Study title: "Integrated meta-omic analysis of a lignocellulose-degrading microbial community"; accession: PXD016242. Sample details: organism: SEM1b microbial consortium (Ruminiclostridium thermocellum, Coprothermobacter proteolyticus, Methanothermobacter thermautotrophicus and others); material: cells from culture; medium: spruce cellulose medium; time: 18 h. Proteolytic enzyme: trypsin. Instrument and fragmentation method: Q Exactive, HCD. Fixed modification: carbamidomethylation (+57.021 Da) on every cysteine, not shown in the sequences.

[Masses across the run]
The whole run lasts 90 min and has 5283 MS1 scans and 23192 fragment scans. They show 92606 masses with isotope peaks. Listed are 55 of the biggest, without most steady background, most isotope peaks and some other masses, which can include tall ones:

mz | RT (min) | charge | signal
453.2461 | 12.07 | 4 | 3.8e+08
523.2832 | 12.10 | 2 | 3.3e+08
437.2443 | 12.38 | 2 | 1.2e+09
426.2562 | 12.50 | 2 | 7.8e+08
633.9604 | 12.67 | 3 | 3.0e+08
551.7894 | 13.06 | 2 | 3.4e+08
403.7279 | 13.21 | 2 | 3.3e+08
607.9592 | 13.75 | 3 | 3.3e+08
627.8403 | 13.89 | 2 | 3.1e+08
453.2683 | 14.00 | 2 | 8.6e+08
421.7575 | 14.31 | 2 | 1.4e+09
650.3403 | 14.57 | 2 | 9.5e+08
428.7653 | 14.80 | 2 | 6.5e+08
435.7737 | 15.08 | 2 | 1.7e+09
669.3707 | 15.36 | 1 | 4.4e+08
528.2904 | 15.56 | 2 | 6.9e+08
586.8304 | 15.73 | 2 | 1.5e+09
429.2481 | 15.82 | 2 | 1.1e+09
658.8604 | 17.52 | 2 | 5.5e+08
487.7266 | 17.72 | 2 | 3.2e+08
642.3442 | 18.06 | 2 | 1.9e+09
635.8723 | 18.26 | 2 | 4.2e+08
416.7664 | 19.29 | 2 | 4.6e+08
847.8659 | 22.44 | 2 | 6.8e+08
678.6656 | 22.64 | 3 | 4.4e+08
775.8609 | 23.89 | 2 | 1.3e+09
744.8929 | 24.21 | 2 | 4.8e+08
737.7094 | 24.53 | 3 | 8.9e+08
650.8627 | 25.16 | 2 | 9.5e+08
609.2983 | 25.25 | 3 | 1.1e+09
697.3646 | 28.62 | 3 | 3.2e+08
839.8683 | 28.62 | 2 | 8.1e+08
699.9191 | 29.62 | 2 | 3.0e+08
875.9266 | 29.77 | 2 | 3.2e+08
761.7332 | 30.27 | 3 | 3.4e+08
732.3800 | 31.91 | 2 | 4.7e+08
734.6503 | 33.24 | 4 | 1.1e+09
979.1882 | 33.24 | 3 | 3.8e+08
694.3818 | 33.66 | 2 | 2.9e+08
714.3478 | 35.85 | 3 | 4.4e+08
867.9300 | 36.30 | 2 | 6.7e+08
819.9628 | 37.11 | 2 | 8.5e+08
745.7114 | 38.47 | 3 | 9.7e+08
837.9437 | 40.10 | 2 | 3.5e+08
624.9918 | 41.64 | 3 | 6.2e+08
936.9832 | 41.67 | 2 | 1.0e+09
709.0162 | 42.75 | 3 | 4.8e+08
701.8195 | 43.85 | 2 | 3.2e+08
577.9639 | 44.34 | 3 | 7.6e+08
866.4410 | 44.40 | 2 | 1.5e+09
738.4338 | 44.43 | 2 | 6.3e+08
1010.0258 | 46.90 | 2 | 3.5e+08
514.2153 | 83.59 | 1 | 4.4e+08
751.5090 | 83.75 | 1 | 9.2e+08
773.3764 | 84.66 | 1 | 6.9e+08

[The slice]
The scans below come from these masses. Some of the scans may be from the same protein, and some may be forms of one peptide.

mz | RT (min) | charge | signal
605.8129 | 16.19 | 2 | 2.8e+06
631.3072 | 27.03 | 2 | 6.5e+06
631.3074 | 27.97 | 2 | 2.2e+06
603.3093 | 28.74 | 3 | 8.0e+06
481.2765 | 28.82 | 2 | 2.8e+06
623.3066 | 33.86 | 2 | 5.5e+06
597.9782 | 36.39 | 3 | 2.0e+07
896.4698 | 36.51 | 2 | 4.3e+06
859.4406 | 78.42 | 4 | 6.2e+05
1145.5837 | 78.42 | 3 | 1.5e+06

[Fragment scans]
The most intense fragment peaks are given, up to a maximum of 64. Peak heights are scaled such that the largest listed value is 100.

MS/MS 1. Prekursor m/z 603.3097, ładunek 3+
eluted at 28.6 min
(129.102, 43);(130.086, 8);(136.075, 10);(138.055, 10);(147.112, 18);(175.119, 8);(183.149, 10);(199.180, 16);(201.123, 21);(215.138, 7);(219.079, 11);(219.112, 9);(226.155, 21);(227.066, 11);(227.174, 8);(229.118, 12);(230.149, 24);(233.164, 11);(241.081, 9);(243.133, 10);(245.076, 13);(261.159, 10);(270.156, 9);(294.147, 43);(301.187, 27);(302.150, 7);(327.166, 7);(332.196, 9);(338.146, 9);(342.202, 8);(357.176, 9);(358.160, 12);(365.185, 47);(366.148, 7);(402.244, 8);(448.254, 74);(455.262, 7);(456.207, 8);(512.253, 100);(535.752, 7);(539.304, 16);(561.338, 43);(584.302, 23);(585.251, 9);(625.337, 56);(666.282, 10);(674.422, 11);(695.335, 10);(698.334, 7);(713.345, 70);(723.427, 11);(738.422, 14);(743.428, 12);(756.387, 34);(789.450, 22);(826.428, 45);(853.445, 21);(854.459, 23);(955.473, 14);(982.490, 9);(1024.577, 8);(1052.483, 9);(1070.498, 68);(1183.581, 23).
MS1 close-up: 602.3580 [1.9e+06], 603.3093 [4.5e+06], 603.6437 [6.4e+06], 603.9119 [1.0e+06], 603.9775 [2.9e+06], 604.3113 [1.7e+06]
Leading candidate: KPTQEELEDLIFAM[Oxidation]K
Conf.: 99%
Assigned peaks:
512.253,y4
448.254,y4-CH4SO
713.345,b6
1070.498,b9
625.337,y5
365.185,y3
826.428,b7
561.338,y5-CH4SO
129.102,y1-H2O
294.147,y2
301.187,y3-CH4SO
230.149,y2-CH4SO
584.302,b5
1183.581,b10
789.450,y7-CH4SO
853.445,y7
226.155,b2
201.123,int. DL-CO
147.112,y1
199.180,int. LI-CO
738.422,y6
955.473,b8
245.076,int. ED
358.160,int. LED
229.118,int. DL
227.066,int. ED-H2O
674.422,y6-CH4SO
233.164,int. IF-CO
219.079,int. AM[Oxidation]
261.159,int. IF
695.335,b6-H2O
243.133,int. EL
1052.483,b9-H2O
585.251,int. PTQEE
357.176,b6²⁺
982.490,y8
332.196,int. IFA
219.112,int. FA
130.086,y1-NH3
227.174,int. LI
456.207,int. PTQE
342.202,int. DLI
215.138,int. EL-CO
535.752,b9²⁺
366.148,int. FAM[Oxidation]
327.166,int. PTQ
455.262,b4
698.334,int. PTQEEL

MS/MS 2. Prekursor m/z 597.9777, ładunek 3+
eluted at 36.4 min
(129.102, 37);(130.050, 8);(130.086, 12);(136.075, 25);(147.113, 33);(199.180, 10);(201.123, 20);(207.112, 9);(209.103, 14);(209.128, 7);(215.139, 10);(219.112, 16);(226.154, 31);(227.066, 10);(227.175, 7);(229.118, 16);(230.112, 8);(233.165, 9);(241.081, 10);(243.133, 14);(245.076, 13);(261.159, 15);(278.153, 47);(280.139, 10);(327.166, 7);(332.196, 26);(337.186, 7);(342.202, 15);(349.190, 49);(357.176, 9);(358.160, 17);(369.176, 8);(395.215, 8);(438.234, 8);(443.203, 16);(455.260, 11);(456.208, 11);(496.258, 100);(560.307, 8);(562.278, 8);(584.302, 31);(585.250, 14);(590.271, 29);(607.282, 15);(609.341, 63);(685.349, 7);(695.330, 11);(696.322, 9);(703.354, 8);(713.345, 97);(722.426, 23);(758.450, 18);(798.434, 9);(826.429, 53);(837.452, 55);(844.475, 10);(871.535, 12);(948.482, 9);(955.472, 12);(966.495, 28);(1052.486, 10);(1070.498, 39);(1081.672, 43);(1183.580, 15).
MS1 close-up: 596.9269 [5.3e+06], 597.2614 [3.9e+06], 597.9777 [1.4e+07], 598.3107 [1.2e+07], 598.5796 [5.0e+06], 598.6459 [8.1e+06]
Compared with scan 1, the neutral mass is about 16.00 Da lighter. Recurring here: scan 1's b5, b6, b6²⁺, b7, b8, b9, b10 and y1. Shifted by that mass: scan 1's y2 to 278.153, y3 to 349.190, y4 to 496.258, y5 to 609.341, y6 to 722.426.
Leading candidate: KPTQEELEDLIFAMK
Conf.: 99%
Assigned peaks:
496.258,y4
713.345,b6
609.341,y5
837.452,y7
826.429,b7
349.190,y3
278.153,y2
1070.498,b9
129.102,y1-H2O
147.113,y1
584.302,b5
226.154,b2
966.495,y8
332.196,int. IFA
722.426,y6
201.123,int. DL-CO
358.160,int. LED
229.118,int. DL
219.112,int. FA
1183.580,b10
342.202,int. DLI
261.159,int. IF
243.133,int. EL
585.250,int. PTQEE
245.076,int. ED
955.472,b8
130.086,y1-NH3
456.208,int. PTQE
455.260,b4
695.330,b6-H2O
215.139,int. EL-CO
227.066,int. ED-H2O
1052.486,b9-H2O
199.180,int. LI-CO
948.482,y8-H2O
798.434,a7
233.165,int. IF-CO
696.322,b6-NH3
357.176,b6²⁺
230.112,int. TQ
438.234,b4-NH3
209.128,b2-NH3
685.349,a6
227.175,int. LI
327.166,int. PTQ

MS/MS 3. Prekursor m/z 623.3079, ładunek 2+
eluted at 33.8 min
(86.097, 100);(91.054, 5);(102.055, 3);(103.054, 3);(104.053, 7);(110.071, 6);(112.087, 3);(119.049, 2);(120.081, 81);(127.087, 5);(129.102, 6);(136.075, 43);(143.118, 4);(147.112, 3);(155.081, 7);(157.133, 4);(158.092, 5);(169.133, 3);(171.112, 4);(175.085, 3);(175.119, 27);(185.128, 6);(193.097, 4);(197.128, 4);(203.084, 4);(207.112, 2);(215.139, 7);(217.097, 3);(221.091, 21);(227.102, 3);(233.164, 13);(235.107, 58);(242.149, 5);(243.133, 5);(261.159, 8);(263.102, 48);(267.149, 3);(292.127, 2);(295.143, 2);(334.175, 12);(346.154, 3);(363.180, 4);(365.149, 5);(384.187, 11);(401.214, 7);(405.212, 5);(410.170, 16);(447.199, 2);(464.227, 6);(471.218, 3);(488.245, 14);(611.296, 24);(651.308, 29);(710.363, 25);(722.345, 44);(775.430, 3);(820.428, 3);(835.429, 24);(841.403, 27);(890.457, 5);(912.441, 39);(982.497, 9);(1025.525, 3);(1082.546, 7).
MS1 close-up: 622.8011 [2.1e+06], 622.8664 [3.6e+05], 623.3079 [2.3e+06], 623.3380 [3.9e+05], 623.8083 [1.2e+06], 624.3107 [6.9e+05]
Leading candidate: YGIAMVFTGMR
Conf.: 99%
Assigned peaks:
86.097,immonium L/I
120.081,immonium F
136.075,immonium Y
912.441,y8
841.403,y7
175.119,y1
710.363,y6
611.296,y5
221.091,b2
334.175,b3
1082.546,y10
104.053,immonium M
185.128,int. IA
464.227,y4
242.149,int. GIA
158.092,y1-NH3
405.212,b4
171.112,int. GI
157.133,int. IA-CO
193.097,a2
203.084,int. AM
363.180,y3
143.118,int. GI-CO
1025.525,y9
112.087,immonium R-NH3
346.154,y3-NH3
447.199,y4-NH3

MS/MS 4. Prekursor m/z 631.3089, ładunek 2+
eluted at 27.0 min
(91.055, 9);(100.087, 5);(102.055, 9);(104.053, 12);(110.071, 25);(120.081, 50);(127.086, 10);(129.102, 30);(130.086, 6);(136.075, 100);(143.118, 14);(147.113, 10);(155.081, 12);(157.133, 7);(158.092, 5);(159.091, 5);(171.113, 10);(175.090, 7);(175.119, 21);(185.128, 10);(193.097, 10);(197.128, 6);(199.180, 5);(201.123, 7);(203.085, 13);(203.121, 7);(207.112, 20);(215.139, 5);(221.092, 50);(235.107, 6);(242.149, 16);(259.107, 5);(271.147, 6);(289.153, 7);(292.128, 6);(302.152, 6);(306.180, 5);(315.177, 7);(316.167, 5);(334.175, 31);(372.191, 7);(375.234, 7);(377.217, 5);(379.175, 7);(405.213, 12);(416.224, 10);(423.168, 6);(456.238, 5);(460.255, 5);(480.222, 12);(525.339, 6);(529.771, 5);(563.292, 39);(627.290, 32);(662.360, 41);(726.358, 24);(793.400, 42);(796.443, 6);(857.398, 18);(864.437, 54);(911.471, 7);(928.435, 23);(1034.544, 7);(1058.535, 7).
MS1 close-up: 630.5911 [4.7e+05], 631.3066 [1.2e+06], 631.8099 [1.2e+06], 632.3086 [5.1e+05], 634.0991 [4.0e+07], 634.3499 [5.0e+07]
Compared with scan 3, this peptide measures about 16.00 Da heavier. Shared peaks include that scan's b2, b3, b4 and y1. Moved by the same mass: scan 3's y3 to 379.175, y4 to 480.222, y5 to 627.290, y6 to 726.358, y7 to 857.398.
Leading candidate: YGIAMVFTGM[Oxidation]R
Conf.: 99%
Assigned peaks:
136.075,immonium Y
864.437,y8-CH4SO
221.092,b2
120.081,immonium F
793.400,y7-CH4SO
662.360,y6-CH4SO
563.292,y5-CH4SO
627.290,y5
334.175,b3
726.358,y6
928.435,y8
175.119,y1
857.398,y7
242.149,int. GIA
143.118,int. GI-CO
203.085,int. AM
405.213,b4
480.222,y4
104.053,immonium M
193.097,a2
416.224,y4-CH4SO
171.113,int. GI
185.128,int. IA
1034.544,y10-CH4SO
379.175,y3
157.133,int. IA-CO
315.177,y3-CH4SO
175.090,int. AM-CO
302.152,int. AMV
316.167,b3-H2O
158.092,y1-NH3
306.180,a3
377.217,a4

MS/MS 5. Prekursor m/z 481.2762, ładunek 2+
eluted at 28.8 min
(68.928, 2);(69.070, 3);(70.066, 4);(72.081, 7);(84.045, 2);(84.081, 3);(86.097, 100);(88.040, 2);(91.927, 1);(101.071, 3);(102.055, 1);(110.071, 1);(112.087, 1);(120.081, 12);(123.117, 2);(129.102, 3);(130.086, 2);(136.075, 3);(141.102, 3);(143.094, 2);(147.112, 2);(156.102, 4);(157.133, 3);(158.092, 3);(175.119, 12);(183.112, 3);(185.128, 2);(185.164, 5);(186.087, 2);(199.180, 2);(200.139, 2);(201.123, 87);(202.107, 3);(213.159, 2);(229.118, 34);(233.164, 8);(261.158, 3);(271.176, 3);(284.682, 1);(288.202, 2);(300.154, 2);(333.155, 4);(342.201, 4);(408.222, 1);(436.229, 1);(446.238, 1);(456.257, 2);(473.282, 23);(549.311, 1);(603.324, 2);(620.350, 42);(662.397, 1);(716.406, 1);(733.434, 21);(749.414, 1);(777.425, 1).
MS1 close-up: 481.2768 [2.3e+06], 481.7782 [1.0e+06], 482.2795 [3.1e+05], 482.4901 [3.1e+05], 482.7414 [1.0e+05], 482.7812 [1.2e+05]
Leading candidate: DIIFGQLR
Conf.: 80%
Assigned peaks:
86.097,immonium L/I
201.123,a2
620.350,y5
229.118,b2
473.282,y4
733.434,y6
120.081,immonium F
175.119,y1
233.164,int. IF-CO
342.201,b3
333.155,int. FGQ
101.071,immonium Q
271.176,y2-NH3
261.158,int. IF
158.092,y1-NH3
603.324,y5-NH3
186.087,int. GQ
288.202,y2
88.040,a1
84.045,immonium Q-NH3
456.257,y4-NH3
112.087,immonium R-NH3
716.406,y6-NH3
446.238,int. IFGQ

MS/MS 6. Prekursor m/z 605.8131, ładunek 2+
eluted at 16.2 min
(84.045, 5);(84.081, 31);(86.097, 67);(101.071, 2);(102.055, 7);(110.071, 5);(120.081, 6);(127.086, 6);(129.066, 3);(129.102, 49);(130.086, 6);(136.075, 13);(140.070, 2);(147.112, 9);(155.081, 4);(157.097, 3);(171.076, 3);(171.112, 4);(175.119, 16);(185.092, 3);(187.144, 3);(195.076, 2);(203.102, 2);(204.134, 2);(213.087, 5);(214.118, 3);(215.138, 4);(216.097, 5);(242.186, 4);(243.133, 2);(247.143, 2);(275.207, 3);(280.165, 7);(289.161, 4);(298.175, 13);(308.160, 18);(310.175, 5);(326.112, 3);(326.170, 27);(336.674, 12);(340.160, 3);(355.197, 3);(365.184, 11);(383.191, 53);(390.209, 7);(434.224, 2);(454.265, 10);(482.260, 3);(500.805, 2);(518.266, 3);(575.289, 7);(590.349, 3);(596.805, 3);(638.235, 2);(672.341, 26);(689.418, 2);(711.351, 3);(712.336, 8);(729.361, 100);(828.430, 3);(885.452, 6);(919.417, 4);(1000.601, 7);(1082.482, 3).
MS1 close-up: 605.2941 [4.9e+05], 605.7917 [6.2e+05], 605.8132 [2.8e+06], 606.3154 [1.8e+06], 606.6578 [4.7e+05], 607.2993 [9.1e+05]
Leading candidate: [Gln->pyro-Glu]-QTIGVGPGQTNR
Conf.: 99%
Assigned peaks:
729.361,y7
86.097,immonium L/I
383.191,b4
129.102,int. GV-CO
326.170,b3
672.341,y6
308.160,b3-H2O
175.119,y1
298.175,a3
336.674,y6²⁺
365.184,y7²⁺
454.265,a5
712.336,y7-NH3
390.209,y3
575.289,y5
885.452,y9
127.086,int. GP-CO
213.087,b2
216.097,int. TN
84.045,a1
155.081,int. GP
171.112,int. IG
215.138,int. TI
289.161,y2
157.097,int. GV
482.260,b5
711.351,y7-H2O
828.430,y8
596.805,precursor-H2O²⁺
187.144,int. TI-CO
355.197,a4
214.118,int. GVG
185.092,a2
518.266,y4
340.160,int. GPGQ
195.076,b2-H2O
434.224,y9-H2O²⁺
101.071,immonium Q

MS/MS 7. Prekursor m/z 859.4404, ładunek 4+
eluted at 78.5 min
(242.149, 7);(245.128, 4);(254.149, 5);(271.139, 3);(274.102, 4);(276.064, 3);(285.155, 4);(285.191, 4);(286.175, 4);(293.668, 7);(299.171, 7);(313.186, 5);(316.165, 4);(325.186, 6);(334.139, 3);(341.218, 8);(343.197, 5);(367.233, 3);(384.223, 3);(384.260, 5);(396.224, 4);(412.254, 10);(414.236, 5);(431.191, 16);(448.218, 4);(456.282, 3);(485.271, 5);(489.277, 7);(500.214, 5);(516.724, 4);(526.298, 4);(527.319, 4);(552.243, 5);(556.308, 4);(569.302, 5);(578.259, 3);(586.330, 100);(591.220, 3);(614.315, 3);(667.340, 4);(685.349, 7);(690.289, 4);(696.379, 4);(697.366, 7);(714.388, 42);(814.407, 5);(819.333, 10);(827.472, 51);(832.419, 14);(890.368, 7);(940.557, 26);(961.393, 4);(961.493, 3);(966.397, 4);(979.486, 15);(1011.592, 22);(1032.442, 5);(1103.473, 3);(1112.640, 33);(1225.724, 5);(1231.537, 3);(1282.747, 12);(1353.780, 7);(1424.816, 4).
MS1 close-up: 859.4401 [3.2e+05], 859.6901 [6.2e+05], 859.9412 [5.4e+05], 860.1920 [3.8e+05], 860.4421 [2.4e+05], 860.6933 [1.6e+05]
Leading candidate: GAVLASDAFFPFADCVEAAAAAGITAIIQPGGSIR
Conf.: 99%
Assigned peaks:
586.330,y6
827.472,y8
714.388,y7
1112.640,y11
940.557,y9
1011.592,y10
431.191,int. PFAD
979.486,b10
832.419,b9
1282.747,y13
412.254,b5
341.218,b4
489.277,y5
685.349,b8
1353.780,y14
697.366,y7-NH3
242.149,int. IQ
293.668,y6²⁺
814.407,b9-H2O
569.302,y6-NH3
343.197,int. AGIT
1225.724,y12
384.260,a5
313.186,int. AAGI
414.236,y8²⁺
316.165,int. PFA
286.175,int. ITA
245.128,int. FP
667.340,b8-H2O
690.289,int. PFADCV
696.379,y7-H2O
396.224,int. IQPG
274.102,int. ASD
285.155,y6-NH3²⁺
1424.816,y15
271.139,int. AAAG
614.315,b7
334.139,int. DAF
591.220,int. PFADC
276.064,int. DC

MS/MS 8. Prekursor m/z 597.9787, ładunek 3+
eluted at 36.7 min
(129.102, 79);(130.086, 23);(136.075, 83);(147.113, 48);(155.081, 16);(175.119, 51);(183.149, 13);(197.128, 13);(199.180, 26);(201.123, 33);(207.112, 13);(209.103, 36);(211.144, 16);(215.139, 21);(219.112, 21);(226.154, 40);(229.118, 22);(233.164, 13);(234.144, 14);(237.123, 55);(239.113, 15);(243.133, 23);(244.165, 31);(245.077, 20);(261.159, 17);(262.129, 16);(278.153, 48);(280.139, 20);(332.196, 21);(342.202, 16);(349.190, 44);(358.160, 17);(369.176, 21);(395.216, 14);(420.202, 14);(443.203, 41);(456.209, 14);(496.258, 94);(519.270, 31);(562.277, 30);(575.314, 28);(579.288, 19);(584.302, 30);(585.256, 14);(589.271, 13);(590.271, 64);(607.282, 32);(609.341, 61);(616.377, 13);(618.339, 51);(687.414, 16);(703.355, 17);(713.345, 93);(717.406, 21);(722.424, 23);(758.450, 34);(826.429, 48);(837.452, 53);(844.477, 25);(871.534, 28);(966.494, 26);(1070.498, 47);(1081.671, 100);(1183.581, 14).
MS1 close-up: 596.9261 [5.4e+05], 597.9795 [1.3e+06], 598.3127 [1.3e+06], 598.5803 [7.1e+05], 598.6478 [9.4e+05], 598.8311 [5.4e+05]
Same precursor as scan 2 and at about the same time. The peaks in common include scan 2's y1, y2, y3, y4, y5, y6, y7 and y8.
Leading candidate: KPTQEELEDLIFAMK
Conf.: 99%
Assigned peaks:
496.258,y4
713.345,b6
129.102,y1-H2O
609.341,y5
837.452,y7
826.429,b7
147.113,y1
278.153,y2
1070.498,b9
349.190,y3
226.154,b2
584.302,b5
966.494,y8
722.424,y6
130.086,y1-NH3
332.196,int. IFA
358.160,int. LED
342.202,int. DLI
1183.581,b10
456.209,int. PTQE

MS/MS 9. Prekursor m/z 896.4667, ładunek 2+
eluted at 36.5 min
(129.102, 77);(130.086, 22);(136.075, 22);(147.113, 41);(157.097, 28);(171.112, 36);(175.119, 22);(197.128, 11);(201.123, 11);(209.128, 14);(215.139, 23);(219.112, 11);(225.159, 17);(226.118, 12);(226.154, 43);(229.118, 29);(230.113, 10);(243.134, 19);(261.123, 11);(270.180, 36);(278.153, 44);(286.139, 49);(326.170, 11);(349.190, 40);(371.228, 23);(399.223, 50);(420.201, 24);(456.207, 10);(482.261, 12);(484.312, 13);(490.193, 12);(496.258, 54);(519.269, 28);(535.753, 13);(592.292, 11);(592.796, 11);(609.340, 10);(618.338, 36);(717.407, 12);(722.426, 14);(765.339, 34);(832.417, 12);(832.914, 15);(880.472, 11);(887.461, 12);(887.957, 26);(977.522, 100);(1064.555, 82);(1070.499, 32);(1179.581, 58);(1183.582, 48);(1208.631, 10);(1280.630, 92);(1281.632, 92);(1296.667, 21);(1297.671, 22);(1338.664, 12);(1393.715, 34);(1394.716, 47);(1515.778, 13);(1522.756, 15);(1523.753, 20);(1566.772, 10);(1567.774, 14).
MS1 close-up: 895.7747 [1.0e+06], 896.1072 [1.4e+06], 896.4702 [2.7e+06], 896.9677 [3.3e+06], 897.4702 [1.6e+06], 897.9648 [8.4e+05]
The same neutral mass as scan 8, at another charge and at about the same time. Recurring here: that scan's b9, b10, y1, y2, y3, y4, y5 and y6.
Leading candidate: KPTQEELEDLIFAMK
Conf.: 99%
Assigned peaks:
129.102,y1-H2O
496.258,y4
1183.582,b10
278.153,y2
226.154,b2
147.113,y1
349.190,y3
1070.499,b9
887.957,precursor-NH3²⁺
130.086,y1-NH3
1297.671,b11 13C
1296.667,b11
832.914,y14²⁺ 13C
209.128,b2-NH3
722.426,y6
1567.774,y13 13C
535.753,b9²⁺
887.461,precursor-H2O²⁺
832.417,y14²⁺
592.796,b10²⁺ 13C
592.292,b10²⁺
261.123,y2-NH3
609.340,y5
1208.631,y10
456.207,int. PTQE
1566.772,y13
Probable second peptide in the scan: IGVELTDSPYVVVNMR [z=2] - b2 171.112, y1 175.119, b3 270.180, b4 399.223, y3 420.201, y4 519.269, y5 618.338, y6 717.407, y7 880.472, y8 977.522, y9 1064.555, y10 1179.581, y11 1280.630, y12 1393.715, y13 1522.756

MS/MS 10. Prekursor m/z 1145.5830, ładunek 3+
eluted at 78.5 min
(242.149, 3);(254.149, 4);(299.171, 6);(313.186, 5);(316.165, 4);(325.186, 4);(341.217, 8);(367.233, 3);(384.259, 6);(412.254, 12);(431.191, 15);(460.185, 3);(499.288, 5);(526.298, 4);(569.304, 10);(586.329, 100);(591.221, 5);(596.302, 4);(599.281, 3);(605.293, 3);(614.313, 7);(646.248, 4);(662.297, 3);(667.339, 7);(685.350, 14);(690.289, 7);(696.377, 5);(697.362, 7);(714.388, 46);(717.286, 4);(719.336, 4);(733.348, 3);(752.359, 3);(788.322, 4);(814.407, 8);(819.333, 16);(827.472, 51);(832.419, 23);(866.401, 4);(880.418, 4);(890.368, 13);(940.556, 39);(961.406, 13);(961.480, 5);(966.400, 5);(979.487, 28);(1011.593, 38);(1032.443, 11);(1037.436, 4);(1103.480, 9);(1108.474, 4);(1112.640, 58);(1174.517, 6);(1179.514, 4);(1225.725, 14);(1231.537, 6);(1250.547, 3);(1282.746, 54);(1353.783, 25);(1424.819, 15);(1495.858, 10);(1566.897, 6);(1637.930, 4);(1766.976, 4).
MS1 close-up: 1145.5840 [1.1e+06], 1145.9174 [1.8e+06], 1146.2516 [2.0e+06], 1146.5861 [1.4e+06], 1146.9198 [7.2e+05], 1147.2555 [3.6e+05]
Same neutral mass as scan 7, at another charge and at about the same time. Recurring here: scan 7's y8, y9, y10, y11, y12, y13, y14 and y15.
Leading candidate: GAVLASDAFFPFADCVEAAAAAGITAIIQPGGSIR
Conf.: 99%
Assigned peaks:
586.329,y6
1112.640,y11
1282.746,y13
827.472,y8
714.388,y7
940.556,y9
1011.593,y10
979.487,b10
1353.783,y14
832.419,b9
1424.819,y15
431.191,int. PFAD
1225.725,y12
685.350,b8
412.254,b5
1495.858,y16
569.304,y6-NH3
341.217,b4
814.407,b9-H2O
690.289,int. PFADCV
697.362,y7-NH3
667.339,b8-H2O
614.313,b7
1566.897,y17
384.259,a5
961.480,b10-H2O
696.377,y7-H2O
313.186,int. AAGI
591.221,int. PFADC
499.288,b6
596.302,b7-H2O
1637.930,y18
316.165,int. PFA
1766.976,y19
242.149,int. IQ
460.185,int. CVEA

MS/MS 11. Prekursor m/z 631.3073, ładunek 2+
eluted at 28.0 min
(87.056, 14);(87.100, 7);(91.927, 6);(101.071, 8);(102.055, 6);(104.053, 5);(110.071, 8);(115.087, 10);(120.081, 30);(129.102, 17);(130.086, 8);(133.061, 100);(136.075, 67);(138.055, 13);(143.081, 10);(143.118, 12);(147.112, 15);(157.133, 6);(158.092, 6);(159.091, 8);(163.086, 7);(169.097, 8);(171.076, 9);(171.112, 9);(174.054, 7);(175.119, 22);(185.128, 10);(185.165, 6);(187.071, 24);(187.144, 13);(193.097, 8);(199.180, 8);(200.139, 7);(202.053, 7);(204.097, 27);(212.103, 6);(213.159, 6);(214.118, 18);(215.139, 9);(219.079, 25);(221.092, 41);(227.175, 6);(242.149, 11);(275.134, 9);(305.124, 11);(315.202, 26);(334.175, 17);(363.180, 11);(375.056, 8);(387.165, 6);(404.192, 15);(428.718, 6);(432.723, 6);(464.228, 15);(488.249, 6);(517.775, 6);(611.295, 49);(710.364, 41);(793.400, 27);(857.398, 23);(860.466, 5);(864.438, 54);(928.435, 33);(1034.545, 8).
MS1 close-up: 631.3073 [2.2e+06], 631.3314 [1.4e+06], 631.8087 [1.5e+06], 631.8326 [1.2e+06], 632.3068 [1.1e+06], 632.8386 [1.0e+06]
Same precursor as scan 4. A modification may sit on another residue here, which would move the fragments between the two sites. Recurring here: that scan's b2, b3, y1, y7 and y8.
Leading candidate: YGIAM[Oxidation]VFTGMR
Conf.: 99%
Assigned peaks:
136.075,immonium Y
864.438,y8-CH4SO
611.295,y5
710.364,y6
221.092,b2
928.435,y8
120.081,immonium F
793.400,y7-CH4SO
857.398,y7
175.119,y1
334.175,b3
464.228,y4
363.180,y3
242.149,int. GIA
193.097,a2
1034.545,y10-CH4SO
158.092,y1-NH3
488.249,b5-CH4SO
104.053,immonium M

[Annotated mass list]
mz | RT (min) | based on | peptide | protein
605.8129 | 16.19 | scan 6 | [Gln->pyro-Glu]-QTIGVGPGQTNR | purH
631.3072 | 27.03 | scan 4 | YGIAMVFTGM[Oxidation]R | purH
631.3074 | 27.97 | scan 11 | YGIAM[Oxidation]VFTGMR | purH
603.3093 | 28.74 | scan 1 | KPTQEELEDLIFAM[Oxidation]K | purH
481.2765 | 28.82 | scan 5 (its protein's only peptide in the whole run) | DIIFGQLR (uncertain) | Band 7 family protein (L7VQK8), if the peptide is right (rests on one peptide)
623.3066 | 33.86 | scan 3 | YGIAMVFTGMR | purH
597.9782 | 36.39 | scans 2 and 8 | KPTQEELEDLIFAMK | purH
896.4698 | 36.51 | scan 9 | KPTQEELEDLIFAMK | purH
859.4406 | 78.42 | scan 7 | GAVLASDAFFPFADCVEAAAAAGITAIIQPGGSIR | purH
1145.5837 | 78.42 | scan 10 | GAVLASDAFFPFADCVEAAAAAGITAIIQPGGSIR | purH

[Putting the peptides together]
- Scans 1, 2, 3, 4, 6, 7, 8, 9, 10 and 11: 4 peptides of Bifunctional purine biosynthesis protein PurH (purH, A3DEU9, Acetivibrio thermocellus). These scans cover residues 396-410, 427-438, 455-489 and 500-510 of its 514 residues.